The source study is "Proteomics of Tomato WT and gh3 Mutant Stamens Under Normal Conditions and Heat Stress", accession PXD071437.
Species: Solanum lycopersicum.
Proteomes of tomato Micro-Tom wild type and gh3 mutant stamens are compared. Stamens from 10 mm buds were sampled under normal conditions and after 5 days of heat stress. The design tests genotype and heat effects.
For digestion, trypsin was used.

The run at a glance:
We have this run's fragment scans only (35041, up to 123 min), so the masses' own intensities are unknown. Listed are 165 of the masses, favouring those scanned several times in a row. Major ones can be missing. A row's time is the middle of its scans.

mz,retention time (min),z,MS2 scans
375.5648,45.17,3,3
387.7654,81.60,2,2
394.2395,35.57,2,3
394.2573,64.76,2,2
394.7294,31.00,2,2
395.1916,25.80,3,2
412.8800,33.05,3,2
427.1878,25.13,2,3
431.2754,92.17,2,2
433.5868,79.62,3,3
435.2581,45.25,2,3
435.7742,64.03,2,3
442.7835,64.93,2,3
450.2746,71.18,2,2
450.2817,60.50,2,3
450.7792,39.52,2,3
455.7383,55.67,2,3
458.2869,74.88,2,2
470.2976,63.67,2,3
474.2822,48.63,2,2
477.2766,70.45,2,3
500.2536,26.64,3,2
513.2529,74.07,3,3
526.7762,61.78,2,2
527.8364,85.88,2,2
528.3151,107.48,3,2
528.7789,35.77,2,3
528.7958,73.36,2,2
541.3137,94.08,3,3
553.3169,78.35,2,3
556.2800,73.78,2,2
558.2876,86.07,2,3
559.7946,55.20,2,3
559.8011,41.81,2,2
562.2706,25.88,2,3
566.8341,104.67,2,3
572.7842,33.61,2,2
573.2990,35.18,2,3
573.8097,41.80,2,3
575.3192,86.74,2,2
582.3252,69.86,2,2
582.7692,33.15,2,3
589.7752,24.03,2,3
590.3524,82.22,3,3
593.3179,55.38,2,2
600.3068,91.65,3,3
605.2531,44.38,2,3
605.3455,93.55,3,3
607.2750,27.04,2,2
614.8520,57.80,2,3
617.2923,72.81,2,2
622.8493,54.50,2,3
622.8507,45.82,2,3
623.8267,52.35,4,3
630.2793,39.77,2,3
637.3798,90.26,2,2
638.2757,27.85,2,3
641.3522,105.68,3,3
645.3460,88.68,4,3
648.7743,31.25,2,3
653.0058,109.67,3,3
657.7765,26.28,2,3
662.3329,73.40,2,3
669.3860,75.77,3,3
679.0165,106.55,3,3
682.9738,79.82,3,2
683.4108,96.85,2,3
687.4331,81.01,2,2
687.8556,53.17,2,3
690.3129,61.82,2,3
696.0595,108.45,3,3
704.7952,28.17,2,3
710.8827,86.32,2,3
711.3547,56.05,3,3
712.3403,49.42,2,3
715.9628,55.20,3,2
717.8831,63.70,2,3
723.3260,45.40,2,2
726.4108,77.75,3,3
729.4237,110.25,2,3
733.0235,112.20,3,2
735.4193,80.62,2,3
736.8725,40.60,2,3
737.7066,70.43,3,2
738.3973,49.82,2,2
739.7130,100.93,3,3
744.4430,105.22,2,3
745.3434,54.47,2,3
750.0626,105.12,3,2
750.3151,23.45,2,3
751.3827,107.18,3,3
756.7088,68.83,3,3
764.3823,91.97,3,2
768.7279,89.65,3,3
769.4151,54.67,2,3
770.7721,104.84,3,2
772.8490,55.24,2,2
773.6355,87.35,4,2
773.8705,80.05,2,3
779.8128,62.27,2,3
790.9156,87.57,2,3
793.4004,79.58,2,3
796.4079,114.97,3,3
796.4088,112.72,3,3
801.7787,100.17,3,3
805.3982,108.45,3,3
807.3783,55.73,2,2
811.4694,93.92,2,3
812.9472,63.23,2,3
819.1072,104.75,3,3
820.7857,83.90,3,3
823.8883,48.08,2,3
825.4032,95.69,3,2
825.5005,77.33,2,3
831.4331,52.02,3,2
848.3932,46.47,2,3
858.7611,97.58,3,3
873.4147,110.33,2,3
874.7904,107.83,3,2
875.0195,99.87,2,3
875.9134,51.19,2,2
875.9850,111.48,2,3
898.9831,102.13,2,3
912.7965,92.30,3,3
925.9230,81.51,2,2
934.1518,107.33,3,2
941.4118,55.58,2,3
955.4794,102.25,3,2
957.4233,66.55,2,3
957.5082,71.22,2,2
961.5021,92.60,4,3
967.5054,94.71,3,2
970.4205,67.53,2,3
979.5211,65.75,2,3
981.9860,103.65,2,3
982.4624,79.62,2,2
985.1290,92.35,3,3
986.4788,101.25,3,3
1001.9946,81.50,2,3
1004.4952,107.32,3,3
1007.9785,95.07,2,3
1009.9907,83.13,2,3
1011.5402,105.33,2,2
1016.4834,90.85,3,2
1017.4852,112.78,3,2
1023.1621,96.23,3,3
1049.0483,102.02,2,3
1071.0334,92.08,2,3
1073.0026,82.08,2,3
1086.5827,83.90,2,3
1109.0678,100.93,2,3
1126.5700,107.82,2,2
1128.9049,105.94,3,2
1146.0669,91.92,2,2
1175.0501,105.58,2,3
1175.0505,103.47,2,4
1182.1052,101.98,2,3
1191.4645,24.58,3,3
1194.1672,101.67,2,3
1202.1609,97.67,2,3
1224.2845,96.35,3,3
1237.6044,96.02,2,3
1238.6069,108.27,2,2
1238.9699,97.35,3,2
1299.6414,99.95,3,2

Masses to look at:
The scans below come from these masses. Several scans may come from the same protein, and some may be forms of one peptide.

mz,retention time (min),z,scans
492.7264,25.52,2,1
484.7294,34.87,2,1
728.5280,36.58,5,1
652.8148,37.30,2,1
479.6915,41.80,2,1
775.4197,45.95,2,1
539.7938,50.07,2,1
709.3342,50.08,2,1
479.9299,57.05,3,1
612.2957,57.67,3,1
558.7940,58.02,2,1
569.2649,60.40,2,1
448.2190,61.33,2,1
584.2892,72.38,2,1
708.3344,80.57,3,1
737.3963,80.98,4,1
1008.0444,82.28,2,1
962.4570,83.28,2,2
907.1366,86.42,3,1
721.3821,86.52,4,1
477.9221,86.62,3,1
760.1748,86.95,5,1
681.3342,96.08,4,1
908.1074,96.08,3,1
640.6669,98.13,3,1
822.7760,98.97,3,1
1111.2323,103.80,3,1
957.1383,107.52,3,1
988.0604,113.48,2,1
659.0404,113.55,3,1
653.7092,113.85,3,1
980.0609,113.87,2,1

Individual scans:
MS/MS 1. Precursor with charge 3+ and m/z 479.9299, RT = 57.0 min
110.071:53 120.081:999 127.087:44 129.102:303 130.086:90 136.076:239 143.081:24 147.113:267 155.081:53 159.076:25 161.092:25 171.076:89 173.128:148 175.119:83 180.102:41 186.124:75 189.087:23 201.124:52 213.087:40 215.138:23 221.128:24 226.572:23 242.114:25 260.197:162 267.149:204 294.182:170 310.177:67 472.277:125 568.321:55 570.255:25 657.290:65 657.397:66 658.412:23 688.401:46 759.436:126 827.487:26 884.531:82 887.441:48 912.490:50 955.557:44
Ion assignments:
147.113	y(1) +K
260.197	y(2) +I
472.277	y(4) +PD
657.397	y(6) +GK
955.557	y(10)
129.102	y(1)-H2O
130.086	y(1)-NH3
267.149	a(2)
159.076	int. SA
161.092	int. TS-CO
171.076	int. TS-H2O
186.124	int. GK
189.087	int. TS
213.087	int. PD
120.081	immonium F
Putative IDs:
  FFTSAGGLGKPDIK, probability 99%
From: phosphoglucomutase (alpha-D-glucose-1,6-bisphosphate-dependent) (A0A3Q7FWK4)

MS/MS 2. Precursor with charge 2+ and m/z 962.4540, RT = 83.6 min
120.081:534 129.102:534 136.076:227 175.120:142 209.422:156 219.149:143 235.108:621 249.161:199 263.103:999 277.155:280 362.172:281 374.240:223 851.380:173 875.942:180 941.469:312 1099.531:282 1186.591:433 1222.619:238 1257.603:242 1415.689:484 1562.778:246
Ion assignments:
374.240	y(4)
941.469	y(8)
1099.531	y(10) +SA
1186.591	y(11) +S
1257.603	y(12) +A
1415.689	y(14) +GT
1562.778	y(15) +F
263.103	b(2) +DF
362.172	b(3) +V
129.102	y(1)-H2O
235.108	a(2)
120.081	immonium F
136.076	immonium Y
Putative IDs:
  DFVFGTASSAYQFEGAVK, probability 90%
From: Beta-glucosidase (LOC101256510, A0A3Q7EAX7)

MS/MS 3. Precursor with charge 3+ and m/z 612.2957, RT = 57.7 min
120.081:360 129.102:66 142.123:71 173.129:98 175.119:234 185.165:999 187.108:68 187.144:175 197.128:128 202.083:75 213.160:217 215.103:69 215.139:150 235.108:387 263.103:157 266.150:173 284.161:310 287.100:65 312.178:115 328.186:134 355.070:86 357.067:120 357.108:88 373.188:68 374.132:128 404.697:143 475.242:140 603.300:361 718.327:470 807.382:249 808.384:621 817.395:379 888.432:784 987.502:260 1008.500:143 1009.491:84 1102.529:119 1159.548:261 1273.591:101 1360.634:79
Ion assignments:
175.119	y(1) +R
312.178	y(2) +H
475.242	y(3) +Y
603.300	y(4) +Q
718.327	y(5) +D
817.395	y(6) +V
888.432	y(7) +A
987.502	y(8) +V
1102.529	y(9) +D
1159.548	y(10) +G
1273.591	y(11) +N
213.160	b(2) +VI
328.186	b(3) +D
1360.634	b(13)
185.165	a(2)
187.108	int. DV-CO
202.083	int. SN
215.103	int. DV
235.108	int. FS
263.103	int. DF
287.100	int. NGD
374.132	int. SNGD
120.081	immonium F
Putative IDs:
  VIDFSNGDVAVDQYHR, probability 99%
From: Beta-glucosidase (LOC101256510, A0A3Q7EAX7)

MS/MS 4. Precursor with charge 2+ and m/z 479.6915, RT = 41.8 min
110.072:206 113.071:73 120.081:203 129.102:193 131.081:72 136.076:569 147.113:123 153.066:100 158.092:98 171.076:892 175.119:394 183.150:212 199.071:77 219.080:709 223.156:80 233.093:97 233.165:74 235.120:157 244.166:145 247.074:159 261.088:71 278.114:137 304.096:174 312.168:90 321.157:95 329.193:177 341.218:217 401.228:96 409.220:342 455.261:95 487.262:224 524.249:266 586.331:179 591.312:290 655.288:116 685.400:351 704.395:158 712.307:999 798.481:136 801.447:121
Ion assignments:
175.119	y(1) +R
409.220	y(3) +AY
524.249	y(4) +D
655.288	y(5) +M
712.307	y(6) +G
247.074	b(2) +DM
304.096	b(3) +G
158.092	y(1)-NH3
321.157	y(2)-NH3
219.080	a(2)
136.076	immonium Y
Putative IDs:
  DMGMDAYR, probability 99%
From: Beta-glucosidase (LOC101256510, A0A3Q7EAX7)

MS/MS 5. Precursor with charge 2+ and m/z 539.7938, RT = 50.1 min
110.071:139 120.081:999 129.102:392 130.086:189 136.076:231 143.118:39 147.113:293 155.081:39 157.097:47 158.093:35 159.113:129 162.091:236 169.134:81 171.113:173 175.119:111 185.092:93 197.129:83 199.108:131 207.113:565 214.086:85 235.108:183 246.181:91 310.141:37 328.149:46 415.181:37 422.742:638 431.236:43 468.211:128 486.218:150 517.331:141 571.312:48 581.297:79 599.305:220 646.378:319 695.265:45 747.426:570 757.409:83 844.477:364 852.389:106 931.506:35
Ion assignments:
147.113	y(1) +K
246.181	y(2) +V
517.331	y(5) +SAL
646.378	y(6) +E
747.426	y(7) +T
844.477	y(8) +P
422.742	y(8)^2
931.506	y(9) +S
235.108	b(2) +FS
129.102	y(1)-H2O
130.086	y(1)-NH3
207.113	a(2)
157.097	int. SP-CO
171.113	int. PT-CO
185.092	int. SP
199.108	int. PT
310.141	int. PTE-H2O
328.149	int. PTE
415.181	int. SPTE
486.218	int. PTESA
599.305	int. PTESAL
120.081	immonium F
Putative IDs:
  FSPTESALVK, probability 99%
From: Beta-glucosidase (LOC101256510, A0A3Q7EAX7)

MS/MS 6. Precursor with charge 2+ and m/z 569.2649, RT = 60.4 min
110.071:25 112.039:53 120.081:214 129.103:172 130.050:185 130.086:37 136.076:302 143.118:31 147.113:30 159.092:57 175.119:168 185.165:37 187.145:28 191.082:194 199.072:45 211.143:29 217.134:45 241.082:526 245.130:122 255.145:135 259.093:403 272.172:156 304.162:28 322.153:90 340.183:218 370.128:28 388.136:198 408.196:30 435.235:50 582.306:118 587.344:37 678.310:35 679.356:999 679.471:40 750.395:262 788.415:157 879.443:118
Ion assignments:
175.119	y(1) +R
272.172	y(2) +P
435.235	y(3) +Y
582.306	y(4) +F
679.356	y(5) +P
340.183	y(5)^2
750.395	y(6) +A
879.443	y(7) +E
130.050	b(1) +[+42.0106]-S
259.093	b(2) +E
388.136	b(3) +E
255.145	y(2)-NH3
241.082	b(2)-H2O
370.128	b(3)-H2O
217.134	int. PF-CO
245.130	int. PF
120.081	immonium F
136.076	immonium Y
Putative IDs:
  [+42.0106]-SEEAPFYPR, probability 99%
From: Uncharacterized protein (LOC101248782, A0A3Q7H2V7)

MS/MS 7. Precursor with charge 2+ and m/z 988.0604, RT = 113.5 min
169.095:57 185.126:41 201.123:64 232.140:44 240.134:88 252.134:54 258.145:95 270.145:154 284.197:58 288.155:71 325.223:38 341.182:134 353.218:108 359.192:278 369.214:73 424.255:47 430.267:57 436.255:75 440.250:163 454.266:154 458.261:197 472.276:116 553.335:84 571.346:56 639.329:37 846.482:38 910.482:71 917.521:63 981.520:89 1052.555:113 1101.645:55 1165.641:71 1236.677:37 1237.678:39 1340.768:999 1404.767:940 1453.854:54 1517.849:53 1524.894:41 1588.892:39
Ion assignments:
232.140	y(2) +GR
639.329	y(5) +FM[+15.9949]I
910.482	y(8) +SAL
981.520	y(9) +A
1052.555	y(10) +A
1165.641	y(11) +L
1236.677	y(12) +A
1404.767	y(14) +PA
1517.849	y(15) +I
1588.892	y(16) +A
201.123	b(2) +VT
288.155	b(3) +S
458.261	b(5) +VA
571.346	b(6) +I
846.482	y(8)-CH4SO
917.521	y(9)-CH4SO
1101.645	y(11)-CH4SO
1340.768	y(14)-CH4SO
1453.854	y(15)-CH4SO
1524.894	y(16)-CH4SO
270.145	b(3)-H2O
369.214	b(4)-H2O
440.250	b(5)-H2O
553.335	b(6)-H2O
430.267	a(5)
240.134	int. PAA
258.145	int. SVA
284.197	int. VAI
353.218	int. AIPA
359.192	int. TSVA
424.255	int. PAALA
1237.678	y(12) iso1
Putative IDs:
  VTSVAIPAALAASALFM[+15.9949]IGR, probability 99%
From: Uncharacterized protein (LOC101248782, A0A3Q7H2V7)

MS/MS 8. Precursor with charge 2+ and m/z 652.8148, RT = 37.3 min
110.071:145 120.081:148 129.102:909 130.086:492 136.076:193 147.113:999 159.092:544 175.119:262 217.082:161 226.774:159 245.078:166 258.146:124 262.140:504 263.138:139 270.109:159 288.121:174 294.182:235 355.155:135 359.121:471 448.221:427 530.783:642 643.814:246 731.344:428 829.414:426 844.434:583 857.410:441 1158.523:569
Ion assignments:
147.113	y(1) +K
262.140	y(2) +D
448.221	y(3) +W
530.783	y(9)^2
245.078	b(2) +ED
857.410	b(8)
1158.523	b(10) +WD
129.102	y(1)-H2O
130.086	y(1)-NH3
829.414	y(7)-H2O
217.082	a(2)
643.814	precursor-H2O^2
159.092	immonium W
Putative IDs:
  EDGRGQTIWDK, probability 85%
From: Beta-glucosidase (LOC101256510, A0A3Q7EAX7)

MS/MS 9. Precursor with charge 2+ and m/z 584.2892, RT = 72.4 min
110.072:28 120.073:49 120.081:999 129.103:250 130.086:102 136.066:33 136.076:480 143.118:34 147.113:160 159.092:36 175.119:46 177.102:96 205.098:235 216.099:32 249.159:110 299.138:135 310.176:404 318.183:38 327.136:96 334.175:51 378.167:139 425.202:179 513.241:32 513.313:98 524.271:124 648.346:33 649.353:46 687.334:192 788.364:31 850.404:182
Ion assignments:
147.113	y(1) +K
310.176	y(2) +Y
425.202	y(3) +D
524.271	y(4) +V
687.334	y(5) +Y
850.404	y(6) +Y
205.098	b(2) +FG
318.183	b(3) +L
129.103	y(1)-H2O
130.086	y(1)-NH3
177.102	a(2)
299.138	int. YY-CO
327.136	int. YY
334.175	int. GLY
378.167	int. YVD
120.081	immonium F
136.076	immonium Y
Putative IDs:
  FGLYYVDYK, probability 99%
From: Beta-glucosidase (LOC101256510, A0A3Q7EAX7)

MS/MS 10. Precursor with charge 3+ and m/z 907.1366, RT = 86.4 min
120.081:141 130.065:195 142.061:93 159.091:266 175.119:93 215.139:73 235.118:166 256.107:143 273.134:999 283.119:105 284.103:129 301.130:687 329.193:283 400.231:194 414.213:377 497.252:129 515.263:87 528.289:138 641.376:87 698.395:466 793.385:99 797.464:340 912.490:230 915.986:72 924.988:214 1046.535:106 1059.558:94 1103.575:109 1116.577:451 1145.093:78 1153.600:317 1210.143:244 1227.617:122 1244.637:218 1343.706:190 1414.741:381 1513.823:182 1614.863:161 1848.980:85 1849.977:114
Ion assignments:
175.119	y(1) +R
329.193	y(3) +PG
400.231	y(4) +A
528.289	y(5) +Q
641.376	y(6) +L
698.395	y(7) +G
797.464	y(8) +V
912.490	y(9) +D
1059.558	y(10) +F
1116.577	y(11) +G
1244.637	y(12) +Q
1343.706	y(13) +V
1414.741	y(14) +A
1513.823	y(15) +V
1614.863	y(16) +T
1848.980	y(18) +PH
924.988	y(18)^2
1046.535	y(20)^2 +NE
1153.600	y(22)^2 +TI
1210.143	y(23)^2 +I
301.130	b(2) +NW
414.213	b(3) +I
515.263	b(4) +T
1227.617	y(12)-NH3
915.986	y(18)-H2O^2
1145.093	y(22)-NH3^2
283.119	b(2)-H2O
284.103	b(2)-NH3
497.252	b(4)-H2O
273.134	a(2)
215.139	int. IT
235.118	int. PH
120.081	immonium F
159.091	immonium W
1849.977	y(18) iso1
Putative IDs:
  NWITINEPHTVAVQGFDVGLQAPGR, probability 99%
From: Beta-glucosidase (LOC101256510, A0A3Q7EAX7)

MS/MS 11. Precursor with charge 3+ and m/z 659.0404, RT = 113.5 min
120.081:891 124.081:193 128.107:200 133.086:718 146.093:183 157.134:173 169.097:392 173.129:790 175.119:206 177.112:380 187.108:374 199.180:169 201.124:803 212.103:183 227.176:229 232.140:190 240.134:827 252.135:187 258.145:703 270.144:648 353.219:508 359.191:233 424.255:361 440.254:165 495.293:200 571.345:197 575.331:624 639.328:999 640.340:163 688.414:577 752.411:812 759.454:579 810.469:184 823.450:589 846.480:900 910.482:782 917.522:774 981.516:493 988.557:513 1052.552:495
Same neutral mass as scan 7, in a different charge state and at about the same time. Recurring here: scan 7's b(2), b(6), y(2), y(5), y(8), y(9) and y(10).
Ion assignments:
175.119	y(1) +R
232.140	y(2) +G
639.328	y(5) +FM[+15.9949]I
752.411	y(6) +L
823.450	y(7) +A
910.482	y(8) +S
981.516	y(9) +A
1052.552	y(10) +A
201.124	b(2) +VT
571.345	b(6)
810.469	b(9) +PAA
575.331	y(5)-CH4SO
688.414	y(6)-CH4SO
759.454	y(7)-CH4SO
846.480	y(8)-CH4SO
917.522	y(9)-CH4SO
988.557	y(10)-CH4SO
270.144	b(3)-H2O
440.254	b(5)-H2O
173.129	a(2)
169.097	int. PA
187.108	int. SV
240.134	int. PAA
258.145	int. SVA
353.219	int. AIPA
359.191	int. TSVA
424.255	int. PAALA
495.293	int. PAALAA
120.081	immonium F
Putative IDs:
  VTSVAIPAALAASALFM[+15.9949]IGR, probability 99%
From: Uncharacterized protein (LOC101248782, A0A3Q7H2V7)

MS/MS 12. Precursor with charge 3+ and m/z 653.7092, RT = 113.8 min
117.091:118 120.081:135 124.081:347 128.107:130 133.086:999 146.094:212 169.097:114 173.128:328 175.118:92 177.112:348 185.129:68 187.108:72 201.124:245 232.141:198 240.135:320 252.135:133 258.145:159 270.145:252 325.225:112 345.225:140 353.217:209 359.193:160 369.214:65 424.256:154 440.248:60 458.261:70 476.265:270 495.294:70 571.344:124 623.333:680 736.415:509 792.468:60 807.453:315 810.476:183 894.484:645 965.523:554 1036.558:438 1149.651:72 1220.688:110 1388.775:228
Relative to scan 11, this peptide measures about 15.99 Da lighter. The peaks in common include scan 11's b(2), b(6), b(9), y(1) and y(2). Moved by the same mass: that scan's y(5) to 623.333, y(6) to 736.415, y(7) to 807.453, y(8) to 894.484, y(9) to 965.523.
Ion assignments:
175.118	y(1) +R
232.141	y(2) +G
345.225	y(3) +I
476.265	y(4) +M
623.333	y(5) +F
736.415	y(6) +L
807.453	y(7) +A
894.484	y(8) +S
965.523	y(9) +A
1036.558	y(10) +A
1149.651	y(11) +L
1220.688	y(12) +A
1388.775	y(14) +PA
201.124	b(2) +VT
458.261	b(5) +SVA
571.344	b(6) +I
810.476	b(9) +PAA
270.145	b(3)-H2O
369.214	b(4)-H2O
440.248	b(5)-H2O
792.468	b(9)-H2O
173.128	a(2)
169.097	int. PA
185.129	int. AI
187.108	int. SV
240.135	int. PAA
258.145	int. SVA
353.217	int. AIPA
359.193	int. TSVA
424.256	int. PAALA
495.294	int. PAALAA
120.081	immonium F
Putative IDs:
  VTSVAIPAALAASALFMIGR, probability 99%
From: Uncharacterized protein (LOC101248782, A0A3Q7H2V7)

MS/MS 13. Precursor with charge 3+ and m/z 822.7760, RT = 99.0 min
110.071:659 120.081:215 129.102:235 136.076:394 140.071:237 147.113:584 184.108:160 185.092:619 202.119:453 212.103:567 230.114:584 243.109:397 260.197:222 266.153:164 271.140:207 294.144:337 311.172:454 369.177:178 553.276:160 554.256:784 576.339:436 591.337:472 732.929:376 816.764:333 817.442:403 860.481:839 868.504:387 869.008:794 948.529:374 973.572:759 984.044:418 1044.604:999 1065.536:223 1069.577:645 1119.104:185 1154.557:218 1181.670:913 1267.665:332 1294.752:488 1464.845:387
Ion assignments:
147.113	y(1) +K
260.197	y(2) +I
576.339	y(5) +TSQ
860.481	y(8) +GNI
973.572	y(9) +I
1044.604	y(10) +A
1181.670	y(11) +H
591.337	y(11)^2
1294.752	y(12) +L
1464.845	y(14) +GL
732.929	y(14)^2
868.504	y(17)^2 +GTI
948.529	y(18)^2 +C[+57.0215]
984.044	y(19)^2 +A
1069.577	y(21)^2 +GN
1119.104	y(22)^2 +V
230.114	b(2) +QT
129.102	y(1)-H2O
212.103	b(2)-H2O
311.172	b(3)-H2O
369.177	b(4)-NH3
553.276	b(6)-H2O
554.256	b(6)-NH3
1154.557	b(12)-H2O
1267.665	b(13)-H2O
202.119	a(2)
816.764	precursor-H2O^3
243.109	int. GNA
271.140	int. VGN
110.071	immonium H
869.008	y(17)^2 iso1
Putative IDs:
  QTVGNAC[+57.0215]GTIGLLHAIGNITSQIK, probability 99%
From: Ubiquitin carboxyl-terminal hydrolase (LOC101249374, A0A3Q7HQP8)

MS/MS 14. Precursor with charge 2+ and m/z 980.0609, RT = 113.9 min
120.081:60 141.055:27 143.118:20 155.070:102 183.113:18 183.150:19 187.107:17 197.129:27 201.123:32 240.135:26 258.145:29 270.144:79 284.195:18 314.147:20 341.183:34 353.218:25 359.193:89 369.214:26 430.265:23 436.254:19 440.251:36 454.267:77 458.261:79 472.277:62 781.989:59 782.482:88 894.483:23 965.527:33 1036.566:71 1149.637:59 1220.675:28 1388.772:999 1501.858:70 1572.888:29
The same neutral mass as scan 12, in a different charge state and at about the same time. Shared peaks include that scan's b(2), b(5), y(8), y(9), y(10), y(11), y(12) and y(14).
Ion assignments:
894.483	y(8)
965.527	y(9) +A
1036.566	y(10) +A
1149.637	y(11) +L
1220.675	y(12) +A
1388.772	y(14) +PA
1501.858	y(15) +I
1572.888	y(16) +A
201.123	b(2) +VT
458.261	b(5) +SVA
183.113	b(2)-H2O
270.144	b(3)-H2O
369.214	b(4)-H2O
440.251	b(5)-H2O
430.265	a(5)
187.107	int. SV
240.135	int. PAA
258.145	int. SVA
284.195	int. VAI
353.218	int. AIPA
359.193	int. TSVA
120.081	immonium F
Putative IDs:
  VTSVAIPAALAASALFMIGR, probability 90%
From: Uncharacterized protein (LOC101248782, A0A3Q7H2V7)

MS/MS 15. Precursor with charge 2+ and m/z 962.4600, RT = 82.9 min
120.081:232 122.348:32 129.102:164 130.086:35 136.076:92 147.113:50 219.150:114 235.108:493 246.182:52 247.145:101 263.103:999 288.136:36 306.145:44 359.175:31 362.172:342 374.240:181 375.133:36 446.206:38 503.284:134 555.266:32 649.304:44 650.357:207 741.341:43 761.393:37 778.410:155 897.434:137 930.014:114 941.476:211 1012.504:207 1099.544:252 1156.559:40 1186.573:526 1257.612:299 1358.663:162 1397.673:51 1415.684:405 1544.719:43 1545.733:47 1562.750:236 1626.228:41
Same precursor as scan 2. Shared peaks include that scan's b(3), y(4), y(8), y(10), y(11), y(12), y(14) and y(15).
Ion assignments:
147.113	y(1) +K
246.182	y(2) +V
374.240	y(4) +GA
503.284	y(5) +E
650.357	y(6) +F
778.410	y(7) +Q
941.476	y(8) +Y
1012.504	y(9) +A
1099.544	y(10) +S
1186.573	y(11) +S
1257.612	y(12) +A
1358.663	y(13) +T
1415.684	y(14) +G
1562.750	y(15) +F
263.103	b(2) +DF
362.172	b(3) +V
129.102	y(1)-H2O
130.086	y(1)-NH3
1397.673	y(14)-H2O
1545.733	y(15)-NH3
649.304	b(6)-H2O
235.108	a(2)
219.150	int. FV-CO
247.145	int. FV
288.136	int. FGT-H2O
306.145	int. FGT
120.081	immonium F
136.076	immonium Y
Putative IDs:
  DFVFGTASSAYQFEGAVK, probability 99%
From: Beta-glucosidase (LOC101256510, A0A3Q7EAX7)

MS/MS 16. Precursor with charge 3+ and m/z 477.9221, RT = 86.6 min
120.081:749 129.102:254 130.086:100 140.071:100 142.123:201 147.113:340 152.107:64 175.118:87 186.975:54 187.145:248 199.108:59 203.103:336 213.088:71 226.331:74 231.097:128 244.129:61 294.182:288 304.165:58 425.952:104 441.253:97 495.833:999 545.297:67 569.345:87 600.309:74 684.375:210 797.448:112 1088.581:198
Ion assignments:
147.113	y(1) +K
294.182	y(2) +F
441.253	y(3) +F
569.345	y(4) +K
684.375	y(5) +D
797.448	y(6) +L
1088.581	y(9) +GSF
129.102	y(1)-H2O
130.086	y(1)-NH3
600.309	y(10)-H2O^2
187.145	a(2)
203.103	int. TE-CO
213.088	int. TE-H2O
231.097	int. TE
244.129	int. DK
120.081	immonium F
Putative IDs:
  LTEGSFLDKFFK, probability 99%
From: Ubiquitin carboxyl-terminal hydrolase (LOC101249374, A0A3Q7HQP8)

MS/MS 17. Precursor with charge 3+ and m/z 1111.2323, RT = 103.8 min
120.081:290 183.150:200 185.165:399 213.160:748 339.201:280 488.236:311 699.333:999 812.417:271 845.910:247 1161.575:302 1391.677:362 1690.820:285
Ion assignments:
488.236	y(4)
699.333	y(6) +PN
812.417	y(7) +I
213.160	b(2) +VL
185.165	a(2)
339.201	int. PLGA
120.081	immonium F
Putative IDs:
  VLEPLGAITSGSQFLEPDGLFPNHIPNPEDK, probability 60%
From: phosphoglucomutase (alpha-D-glucose-1,6-bisphosphate-dependent) (A0A3Q7FWK4), if the peptide is right

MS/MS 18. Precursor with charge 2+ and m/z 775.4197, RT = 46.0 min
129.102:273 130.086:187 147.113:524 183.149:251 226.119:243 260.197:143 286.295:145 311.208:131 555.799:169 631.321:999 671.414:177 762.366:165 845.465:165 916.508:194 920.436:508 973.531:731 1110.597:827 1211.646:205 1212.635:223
Ion assignments:
147.113	y(1) +K
260.197	y(2) +L
671.414	y(6)
845.465	y(8) +SS
916.508	y(9) +A
973.531	y(10) +G
1110.597	y(11) +H
555.799	y(11)^2
1211.646	y(12) +T
226.119	b(3) +AGP
129.102	y(1)-H2O
130.086	y(1)-NH3
Putative IDs:
  AGPITHGASSPNSLLK, probability 99%
From: Ubiquitin carboxyl-terminal hydrolase (LOC101249374, A0A3Q7HQP8)

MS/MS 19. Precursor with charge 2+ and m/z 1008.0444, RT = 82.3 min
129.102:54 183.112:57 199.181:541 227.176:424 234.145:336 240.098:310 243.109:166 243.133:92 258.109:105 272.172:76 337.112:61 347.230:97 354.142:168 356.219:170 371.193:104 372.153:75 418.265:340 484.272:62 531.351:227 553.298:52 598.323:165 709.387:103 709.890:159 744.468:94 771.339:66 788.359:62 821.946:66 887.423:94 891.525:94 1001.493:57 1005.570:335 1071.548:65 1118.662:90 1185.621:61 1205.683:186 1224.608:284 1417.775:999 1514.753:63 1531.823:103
Ion assignments:
234.145	y(2) +SK
347.230	y(3) +I
418.265	y(4) +A
531.351	y(5) +I
744.468	y(7) +NV
891.525	y(8) +F
1005.570	y(9) +N
1118.662	y(10) +I
1205.683	y(11) +S
1417.775	y(13) +PD
709.387	y(13)^2
1531.823	y(14) +N
227.176	b(2) +II
356.219	b(3) +E
484.272	b(4) +Q
598.323	b(5) +N
129.102	y(1)-H2O
199.181	a(2)
240.098	int. EQ-H2O
243.109	int. QN
243.133	int. IE
258.109	int. EQ
354.142	int. EQN-H2O
371.193	int. IEQ
372.153	int. EQN
709.890	y(13)^2 iso1
Putative IDs:
  IIEQNPDSINFNVIAISK, probability 99%
From: Ubiquitin carboxyl-terminal hydrolase (LOC101249374, A0A3Q7HQP8)

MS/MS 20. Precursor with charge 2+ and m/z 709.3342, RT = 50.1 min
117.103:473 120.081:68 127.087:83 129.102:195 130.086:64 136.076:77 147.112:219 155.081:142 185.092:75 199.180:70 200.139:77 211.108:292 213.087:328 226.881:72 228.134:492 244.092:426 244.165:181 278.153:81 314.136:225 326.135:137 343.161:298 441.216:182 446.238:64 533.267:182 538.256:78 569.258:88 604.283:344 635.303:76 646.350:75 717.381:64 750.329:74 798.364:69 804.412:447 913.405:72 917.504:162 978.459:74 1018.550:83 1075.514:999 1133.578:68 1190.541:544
Ion assignments:
147.112	y(1) +K
278.153	y(2) +M
441.216	y(3) +Y
604.283	y(4) +Y
978.459	y(8)
1075.514	y(9) +P
538.256	y(9)^2
1190.541	y(10) +D
228.134	b(2) +VQ
343.161	b(3) +D
129.102	y(1)-H2O
130.086	y(1)-NH3
211.108	b(2)-NH3
326.135	b(3)-NH3
200.139	a(2)
185.092	int. PS
213.087	int. DP
244.092	int. QD
635.303	int. PSSTVY
136.076	immonium Y
Putative IDs:
  VQDPSSTVYYMK, probability 99%
From: Ubiquitin carboxyl-terminal hydrolase (LOC101249374, A0A3Q7HQP8)

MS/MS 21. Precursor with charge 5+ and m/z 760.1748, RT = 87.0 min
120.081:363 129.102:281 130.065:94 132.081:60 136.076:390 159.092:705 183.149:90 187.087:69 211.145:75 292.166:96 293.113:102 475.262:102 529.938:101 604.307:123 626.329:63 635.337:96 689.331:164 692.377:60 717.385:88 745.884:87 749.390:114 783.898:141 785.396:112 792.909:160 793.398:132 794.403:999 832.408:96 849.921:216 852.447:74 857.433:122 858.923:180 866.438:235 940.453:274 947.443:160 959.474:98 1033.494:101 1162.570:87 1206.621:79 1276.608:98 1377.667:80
Ion assignments:
475.262	y(4)
604.307	y(5) +E
717.385	y(6) +I
832.408	y(7) +D
947.443	y(8) +D
1162.570	y(10) +SK
1276.608	y(11) +N
1377.667	y(12) +T
689.331	y(12)^2
745.884	y(13)^2 +L
794.403	y(14)^2 +P
529.938	y(14)^3
858.923	y(15)^2 +E
940.453	y(16)^2 +Y
1033.494	y(17)^2 +W
292.166	b(2) +YK
635.337	b(12)^2
749.390	b(14)^2 +LD
792.909	b(15)^2 +S
866.438	b(16)^2 +F
959.474	b(17)^2 +W
785.396	y(14)-H2O^2
849.921	y(15)-H2O^2
626.329	b(12)-H2O^2
783.898	b(15)-H2O^2
857.433	b(16)-H2O^2
183.149	int. PL-CO
211.145	int. PL
293.113	int. YE
120.081	immonium F
136.076	immonium Y
159.092	immonium W
Putative IDs:
  YKPTQHGSIGISLDSFWYEPLTNSKDDIEATQR, probability 99%
From: Beta-glucosidase (LOC101256510, A0A3Q7EAX7)

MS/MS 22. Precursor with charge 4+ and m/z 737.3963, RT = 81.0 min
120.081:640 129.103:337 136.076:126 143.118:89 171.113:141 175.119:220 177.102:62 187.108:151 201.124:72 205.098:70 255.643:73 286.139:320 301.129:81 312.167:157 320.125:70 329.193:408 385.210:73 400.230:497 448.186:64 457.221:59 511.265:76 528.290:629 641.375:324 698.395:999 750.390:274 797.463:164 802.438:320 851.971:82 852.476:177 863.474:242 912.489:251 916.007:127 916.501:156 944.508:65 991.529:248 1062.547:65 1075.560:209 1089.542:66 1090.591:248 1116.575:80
Compared with scan 10, the neutral mass is about 227.17 Da heavier. Shared peaks include that scan's y(1), y(3), y(4), y(7), y(8), y(9) and y(11). Shifted by that mass: that scan's b(2) to 528.290 (b(4) here), b(3) to 641.375 (b(5) here).
Ion assignments:
175.119	y(1) +R
329.193	y(3) +PG
400.230	y(4) +A
698.395	y(7) +GLQ
797.463	y(8) +V
912.489	y(9) +D
1116.575	y(11) +GF
528.290	b(4)
641.375	b(5) +I
802.438	b(14)^2
851.971	b(15)^2 +V
916.007	b(16)^2 +Q
944.508	b(17)^2 +G
1075.560	b(19)^2 +FD
750.390	b(20)^3 +V
312.167	y(3)-NH3
511.265	b(4)-NH3
255.643	b(4)-H2O^2
143.118	int. VA-CO
171.113	int. VA
177.102	int. GF-CO
201.124	int. TV
205.098	int. GF
301.129	int. NW
320.125	int. GFD
385.210	int. DVGL
448.186	int. QGFD
120.081	immonium F
916.501	b(16)^2 iso1
Putative IDs:
  VKNWITINEPHTVAVQGFDVGLQAPGR, probability 90%
From: Beta-glucosidase (LOC101256510, A0A3Q7EAX7)

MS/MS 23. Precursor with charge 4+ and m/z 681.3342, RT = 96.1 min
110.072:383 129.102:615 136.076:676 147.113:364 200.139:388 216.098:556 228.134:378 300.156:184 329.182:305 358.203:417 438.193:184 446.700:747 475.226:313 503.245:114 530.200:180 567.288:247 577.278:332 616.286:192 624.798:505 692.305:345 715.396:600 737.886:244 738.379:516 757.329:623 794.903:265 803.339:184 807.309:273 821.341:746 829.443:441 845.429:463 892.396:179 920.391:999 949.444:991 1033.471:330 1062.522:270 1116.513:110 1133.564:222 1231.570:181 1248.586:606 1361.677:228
Ion assignments:
147.113	y(1) +K
577.278	y(5)
692.305	y(6) +D
821.341	y(7) +E
949.444	y(8) +K
475.226	y(8)^2
1062.522	y(9) +I
1133.564	y(10) +A
567.288	y(10)^2
1361.677	y(12) +LD
737.886	y(13)^2 +L
794.903	y(14)^2 +N
845.429	y(15)^2 +T
228.134	b(2) +IN
757.329	b(6)
920.391	b(7) +Y
1033.471	b(8) +L
1248.586	b(10) +TN
624.798	b(10)^2
129.102	y(1)-H2O
803.339	y(7)-H2O
1231.570	y(11)-NH3
616.286	y(11)-NH3^2
1116.513	b(9)-H2O
200.139	a(2)
892.396	a(7)
216.098	int. TN
300.156	int. LDA
329.182	int. LTN
530.200	int. YHND
110.072	immonium H
136.076	immonium Y
Putative IDs:
  INYHNDYLTNLLDAIKEDGC[+57.0215]NVK, probability 99%
From: Beta-glucosidase (LOC101256510, A0A3Q7EAX7)

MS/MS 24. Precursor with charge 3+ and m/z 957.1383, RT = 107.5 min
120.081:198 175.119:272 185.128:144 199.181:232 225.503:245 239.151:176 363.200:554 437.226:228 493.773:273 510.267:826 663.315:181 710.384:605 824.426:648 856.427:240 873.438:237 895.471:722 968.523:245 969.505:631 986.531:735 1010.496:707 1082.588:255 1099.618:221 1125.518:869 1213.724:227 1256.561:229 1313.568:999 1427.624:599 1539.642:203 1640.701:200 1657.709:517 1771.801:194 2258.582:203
Ion assignments:
175.119	y(1) +R
363.200	y(3) +TS
510.267	y(4) +F
710.384	y(6) +SI
824.426	y(7) +N
895.471	y(8) +A
1010.496	y(9) +D
1125.518	y(10) +D
1256.561	y(11) +M
1313.568	y(12) +G
1427.624	y(13) +N
1657.709	y(15) +TE
663.315	b(5)
873.438	b(7) +PL
437.226	b(7)^2
986.531	b(8) +I
493.773	b(8)^2
1099.618	b(9) +I
1539.642	y(14)-NH3
1640.701	y(15)-NH3
239.151	b(2)-H2O
120.081	b(2)-H2O^2
856.427	b(7)-NH3
968.523	b(8)-H2O
969.505	b(8)-NH3
1082.588	b(9)-NH3
Putative IDs:
  QKYENPLIIITENGMDDANSIFTSR, probability 99%
From: Beta-glucosidase (LOC101256510, A0A3Q7EAX7)

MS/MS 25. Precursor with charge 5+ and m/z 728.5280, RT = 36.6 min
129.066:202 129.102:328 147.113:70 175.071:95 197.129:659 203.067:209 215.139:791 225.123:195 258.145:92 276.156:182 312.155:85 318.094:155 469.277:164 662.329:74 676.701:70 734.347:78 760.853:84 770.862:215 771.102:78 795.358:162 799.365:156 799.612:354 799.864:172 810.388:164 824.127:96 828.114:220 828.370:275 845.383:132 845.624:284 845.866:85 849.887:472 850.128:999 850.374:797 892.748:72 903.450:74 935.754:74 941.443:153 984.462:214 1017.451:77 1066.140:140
Ion assignments: -
Putative IDs: no confident match

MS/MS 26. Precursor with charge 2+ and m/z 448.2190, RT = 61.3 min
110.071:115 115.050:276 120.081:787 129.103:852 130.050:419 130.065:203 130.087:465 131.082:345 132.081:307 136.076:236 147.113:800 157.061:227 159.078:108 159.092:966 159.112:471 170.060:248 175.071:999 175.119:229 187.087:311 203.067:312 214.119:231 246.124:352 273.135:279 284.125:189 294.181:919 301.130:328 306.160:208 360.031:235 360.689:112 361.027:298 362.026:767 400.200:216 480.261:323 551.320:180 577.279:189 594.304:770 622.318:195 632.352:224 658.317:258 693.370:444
Ion assignments:
147.113	y(1) +K
294.181	y(2) +F
480.261	y(3) +W
594.304	y(4) +N
693.370	y(5) +V
203.067	b(2) +DS
129.103	y(1)-H2O
130.087	y(1)-NH3
577.279	y(4)-NH3
284.125	b(3)-H2O
175.071	a(2)
214.119	int. VN
273.135	int. NW-CO
301.130	int. NW
400.200	int. VNW
120.081	immonium F
159.092	immonium W
Putative IDs:
  DSVNWFK, probability 99%
From: Beta-glucosidase (LOC101256510, A0A3Q7EAX7)

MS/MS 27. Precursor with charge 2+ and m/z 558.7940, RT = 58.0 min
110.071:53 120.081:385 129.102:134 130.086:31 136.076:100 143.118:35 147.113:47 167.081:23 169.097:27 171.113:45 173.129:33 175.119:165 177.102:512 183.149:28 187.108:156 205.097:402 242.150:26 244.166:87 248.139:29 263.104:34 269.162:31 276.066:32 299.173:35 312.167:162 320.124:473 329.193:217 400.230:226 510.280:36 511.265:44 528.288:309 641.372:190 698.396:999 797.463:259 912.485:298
Compared with scan 10, the neutral mass is about 1602.81 Da lighter. Shared peaks include scan 10's y(1), y(3), y(4), y(5), y(6), y(7), y(8) and y(9).
Ion assignments:
175.119	y(1) +R
329.193	y(3) +PG
400.230	y(4) +A
528.288	y(5) +Q
641.372	y(6) +L
698.396	y(7) +G
797.463	y(8) +V
912.485	y(9) +D
205.097	b(2) +GF
320.124	b(3) +D
312.167	y(3)-NH3
511.265	y(5)-NH3
177.102	a(2)
143.118	int. GL-CO
169.097	int. AP
171.113	int. GL
242.150	int. LQ
263.104	int. FD
299.173	int. GLQ
120.081	immonium F
Putative IDs:
  GFDVGLQAPGR, probability 99%
From: Beta-glucosidase (LOC101256510, A0A3Q7EAX7)

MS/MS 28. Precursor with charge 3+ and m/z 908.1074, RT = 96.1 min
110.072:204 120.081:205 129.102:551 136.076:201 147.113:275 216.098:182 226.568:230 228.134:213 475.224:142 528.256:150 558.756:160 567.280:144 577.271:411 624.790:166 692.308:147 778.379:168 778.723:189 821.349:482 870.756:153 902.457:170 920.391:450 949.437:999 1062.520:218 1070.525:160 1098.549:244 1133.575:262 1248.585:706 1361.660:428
Same neutral mass as scan 23, in a different charge state and at about the same time. The peaks in common include that scan's y(5), y(6), y(7), y(8), y(8)^2, y(9), y(10) and y(10)^2.
Ion assignments:
147.113	y(1) +K
577.271	y(5)
692.308	y(6) +D
821.349	y(7) +E
949.437	y(8) +K
475.224	y(8)^2
1062.520	y(9) +I
1133.575	y(10) +A
567.280	y(10)^2
228.134	b(2) +IN
528.256	b(4) +YH
920.391	b(7) +NDY
1248.585	b(10) +LTN
624.790	b(10)^2
1361.660	b(11) +L
129.102	y(1)-H2O
558.756	b(9)-H2O^2
216.098	int. TN
110.072	immonium H
136.076	immonium Y
Putative IDs:
  INYHNDYLTNLLDAIKEDGC[+57.0215]NVK, probability 99%
From: Beta-glucosidase (LOC101256510, A0A3Q7EAX7)

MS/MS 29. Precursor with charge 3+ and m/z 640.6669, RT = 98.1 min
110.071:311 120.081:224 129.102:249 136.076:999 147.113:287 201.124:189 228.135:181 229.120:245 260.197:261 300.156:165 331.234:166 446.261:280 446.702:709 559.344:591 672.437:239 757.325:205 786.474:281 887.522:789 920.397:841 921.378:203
Compared with scan 28, the neutral mass is about 802.32 Da lighter. Shared peaks include that scan's b(2), b(7) and y(1). Shifted by that mass: that scan's y(9) to 260.197 (y(2) here).
Ion assignments:
147.113	y(1) +K
260.197	y(2) +I
331.234	y(3) +A
446.261	y(4) +D
559.344	y(5) +L
672.437	y(6) +L
786.474	y(7) +N
887.522	y(8) +T
228.135	b(2) +IN
757.325	b(6)
920.397	b(7) +Y
129.102	y(1)-H2O
201.124	int. LD-CO
229.120	int. LD
300.156	int. LDA
110.071	immonium H
136.076	immonium Y
Putative IDs:
  INYHNDYLTNLLDAIK, probability 99%
From: Beta-glucosidase (LOC101256510, A0A3Q7EAX7)

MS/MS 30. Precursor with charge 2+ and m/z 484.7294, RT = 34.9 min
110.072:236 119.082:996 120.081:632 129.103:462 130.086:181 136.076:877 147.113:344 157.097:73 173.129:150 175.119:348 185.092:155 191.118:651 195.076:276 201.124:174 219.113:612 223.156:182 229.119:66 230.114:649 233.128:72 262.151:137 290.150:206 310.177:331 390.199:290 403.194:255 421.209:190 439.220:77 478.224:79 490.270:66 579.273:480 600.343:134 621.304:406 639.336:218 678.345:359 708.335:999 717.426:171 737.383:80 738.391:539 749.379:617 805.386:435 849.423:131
Ion assignments:
175.119	y(1) +R
621.304	y(5)
708.335	y(6) +S
805.386	y(7) +P
403.194	y(7)^2
233.128	a(2)
136.076	immonium Y
Putative IDs:
  YPSSMVER, probability 99%
From: Beta-glucosidase (LOC101256510, A0A3Q7EAX7)

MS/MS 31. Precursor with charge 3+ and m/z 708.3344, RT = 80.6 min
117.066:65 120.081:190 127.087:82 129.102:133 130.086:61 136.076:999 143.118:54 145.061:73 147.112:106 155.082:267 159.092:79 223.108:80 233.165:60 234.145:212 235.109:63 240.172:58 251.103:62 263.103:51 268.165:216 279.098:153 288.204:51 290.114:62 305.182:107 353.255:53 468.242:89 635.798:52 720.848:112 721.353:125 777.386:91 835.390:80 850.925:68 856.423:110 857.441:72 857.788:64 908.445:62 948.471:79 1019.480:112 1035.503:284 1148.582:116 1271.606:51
Ion assignments:
147.112	y(1) +K
234.145	y(2) +S
305.182	y(3) +A
468.242	y(4) +Y
856.423	y(7) +TTW
1019.480	y(8) +Y
635.798	y(10)^2 +NH
720.848	y(12)^2 +GI
777.386	y(13)^2 +I
850.925	y(14)^2 +F
908.445	y(15)^2 +D
145.061	b(2) +GS
129.102	y(1)-H2O
130.086	y(1)-NH3
290.114	b(3)-H2O
835.390	b(8)-H2O
117.066	a(2)
223.108	int. SY-CO
235.109	int. YA
251.103	int. SY
263.103	int. DF
279.098	int. YD
120.081	immonium F
136.076	immonium Y
159.092	immonium W
721.353	y(12)^2 iso1
Putative IDs:
  GSYDFIGINHYTTWYASK, probability 99%
From: Beta-glucosidase (LOC101256510, A0A3Q7EAX7)

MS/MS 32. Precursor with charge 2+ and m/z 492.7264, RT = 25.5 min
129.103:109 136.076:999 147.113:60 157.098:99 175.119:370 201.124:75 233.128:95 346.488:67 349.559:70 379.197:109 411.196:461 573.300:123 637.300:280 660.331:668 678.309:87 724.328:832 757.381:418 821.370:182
Against scan 30, this peptide measures about 15.99 Da heavier. The peaks in common include that scan's y(1). Shifted by that mass, divided by the ion's charge: scan 30's y(5) to 637.300, y(6) to 724.328, y(7) to 821.370, y(7)^2 to 411.196.
Ion assignments:
175.119	y(1) +R
637.300	y(5)
724.328	y(6) +S
821.370	y(7) +P
411.196	y(7)^2
573.300	y(5)-CH4SO
660.331	y(6)-CH4SO
757.381	y(7)-CH4SO
379.197	y(7)-CH4SO^2
233.128	a(2)
136.076	immonium Y
Putative IDs:
  YPSSM[+15.9949]VER, probability 99%
From: Beta-glucosidase (LOC101256510, A0A3Q7EAX7)

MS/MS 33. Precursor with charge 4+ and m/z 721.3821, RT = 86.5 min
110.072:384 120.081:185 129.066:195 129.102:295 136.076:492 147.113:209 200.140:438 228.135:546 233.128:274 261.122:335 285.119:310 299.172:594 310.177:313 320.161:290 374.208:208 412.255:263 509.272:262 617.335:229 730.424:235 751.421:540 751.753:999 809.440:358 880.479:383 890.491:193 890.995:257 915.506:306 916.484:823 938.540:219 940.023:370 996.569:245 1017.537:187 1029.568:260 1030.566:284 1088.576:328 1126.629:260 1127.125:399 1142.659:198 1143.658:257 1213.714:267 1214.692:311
Ion assignments:
147.113	y(1) +K
310.177	y(2) +Y
809.440	y(7)
880.479	y(8) +A
1017.537	y(9) +H
509.272	y(9)^2
1088.576	y(10) +A
890.491	y(16)^2
940.023	y(17)^2 +V
996.569	y(18)^2 +I
1126.629	y(20)^2 +PY
751.421	y(20)^3
129.066	b(2) +AG
129.102	y(1)-H2O
374.208	int. PYI
110.072	immonium H
136.076	immonium Y
751.753	y(20)^3 iso1
890.995	y(16)^2 iso1
1127.125	y(20)^2 iso1
Putative IDs:
  AGNSATEPYIVTHNLLLAHATAVDIYK, probability 90%
From: Beta-glucosidase (LOC101256510, A0A3Q7EAX7)
Probable co-eluting peptide: NIALLGEIGLSANR/2 at m/z 720.91, with b(2) 228.135, b(3) 299.172, b(4) 412.255, y(6) 617.335, y(7) 730.424, y(9) 916.484, y(10) 1029.568, y(11) 1142.659

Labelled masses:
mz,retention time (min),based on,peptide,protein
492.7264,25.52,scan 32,YPSSM[+15.9949]VER,Beta-glucosidase (A0A3Q7EAX7)
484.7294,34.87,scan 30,YPSSMVER,Beta-glucosidase (A0A3Q7EAX7)
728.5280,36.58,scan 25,unlabelled,-
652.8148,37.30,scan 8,EDGRGQTIWDK,Beta-glucosidase (A0A3Q7EAX7)
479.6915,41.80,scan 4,DMGMDAYR,Beta-glucosidase (A0A3Q7EAX7)
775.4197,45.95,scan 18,AGPITHGASSPNSLLK,Ubiquitin carboxyl-terminal hydrolase (A0A3Q7HQP8)
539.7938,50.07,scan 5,FSPTESALVK,Beta-glucosidase (A0A3Q7EAX7)
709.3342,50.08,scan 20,VQDPSSTVYYMK,Ubiquitin carboxyl-terminal hydrolase (A0A3Q7HQP8)
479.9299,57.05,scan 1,FFTSAGGLGKPDIK,"phosphoglucomutase (alpha-D-glucose-1,6-bisphosphate-dependent) (A0A3Q7FWK4)"
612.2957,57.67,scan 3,VIDFSNGDVAVDQYHR,Beta-glucosidase (A0A3Q7EAX7)
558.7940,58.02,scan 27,GFDVGLQAPGR,Beta-glucosidase (A0A3Q7EAX7)
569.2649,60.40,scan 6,[+42.0106]-SEEAPFYPR,Uncharacterized protein (A0A3Q7H2V7)
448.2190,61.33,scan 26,DSVNWFK,Beta-glucosidase (A0A3Q7EAX7)
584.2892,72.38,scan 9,FGLYYVDYK,Beta-glucosidase (A0A3Q7EAX7)
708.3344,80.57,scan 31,GSYDFIGINHYTTWYASK,Beta-glucosidase (A0A3Q7EAX7)
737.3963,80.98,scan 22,VKNWITINEPHTVAVQGFDVGLQAPGR,Beta-glucosidase (A0A3Q7EAX7)
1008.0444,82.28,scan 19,IIEQNPDSINFNVIAISK,Ubiquitin carboxyl-terminal hydrolase (A0A3Q7HQP8)
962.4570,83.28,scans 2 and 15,DFVFGTASSAYQFEGAVK,Beta-glucosidase (A0A3Q7EAX7)
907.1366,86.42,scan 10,NWITINEPHTVAVQGFDVGLQAPGR,Beta-glucosidase (A0A3Q7EAX7)
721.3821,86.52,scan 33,AGNSATEPYIVTHNLLLAHATAVDIYK,Beta-glucosidase (A0A3Q7EAX7)
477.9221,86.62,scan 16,LTEGSFLDKFFK,Ubiquitin carboxyl-terminal hydrolase (A0A3Q7HQP8)
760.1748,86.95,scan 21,YKPTQHGSIGISLDSFWYEPLTNSKDDIEATQR,Beta-glucosidase (A0A3Q7EAX7)
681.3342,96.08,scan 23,INYHNDYLTNLLDAIKEDGC[+57.0215]NVK,Beta-glucosidase (A0A3Q7EAX7)
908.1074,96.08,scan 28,INYHNDYLTNLLDAIKEDGC[+57.0215]NVK,Beta-glucosidase (A0A3Q7EAX7)
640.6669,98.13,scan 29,INYHNDYLTNLLDAIK,Beta-glucosidase (A0A3Q7EAX7)
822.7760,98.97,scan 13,QTVGNAC[+57.0215]GTIGLLHAIGNITSQIK,Ubiquitin carboxyl-terminal hydrolase (A0A3Q7HQP8)
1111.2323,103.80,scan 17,VLEPLGAITSGSQFLEPDGLFPNHIPNPEDK (uncertain),"phosphoglucomutase (alpha-D-glucose-1,6-bisphosphate-dependent) (A0A3Q7FWK4), if the peptide is right"
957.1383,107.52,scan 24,QKYENPLIIITENGMDDANSIFTSR,Beta-glucosidase (A0A3Q7EAX7)
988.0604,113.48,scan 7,VTSVAIPAALAASALFM[+15.9949]IGR,Uncharacterized protein (A0A3Q7H2V7)
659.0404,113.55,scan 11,VTSVAIPAALAASALFM[+15.9949]IGR,Uncharacterized protein (A0A3Q7H2V7)
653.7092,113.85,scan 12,VTSVAIPAALAASALFMIGR,Uncharacterized protein (A0A3Q7H2V7)
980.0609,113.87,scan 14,VTSVAIPAALAASALFMIGR,Uncharacterized protein (A0A3Q7H2V7)

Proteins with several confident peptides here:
- Scans 2, 3, 4, 5, 8, 9, 10, 15, 21, 22, 23, 24, 26, 27, 28, 29, 30, 31, 32 and 33: 17 peptides of Beta-glucosidase (LOC101256510, A0A3Q7EAX7). These scans cover residues 38-66, 74-89, 99-106, 188-214, 225-251, 254-286, 304-311, 319-346, 401-425, 435-457, 478-486 and 495-501 of its 507 residues.
- Scans 6, 7, 11, 12 and 14: 2 peptides of Uncharacterized protein (LOC101248782, A0A3Q7H2V7). These scans cover residues 2-10 and 36-55 of its 68 residues.
- Scans 13, 16, 18, 19 and 20: 5 peptides of Ubiquitin carboxyl-terminal hydrolase (LOC101249374, A0A3Q7HQP8). These scans cover residues 81-128, 189-204 and 213-230 of its 232 residues.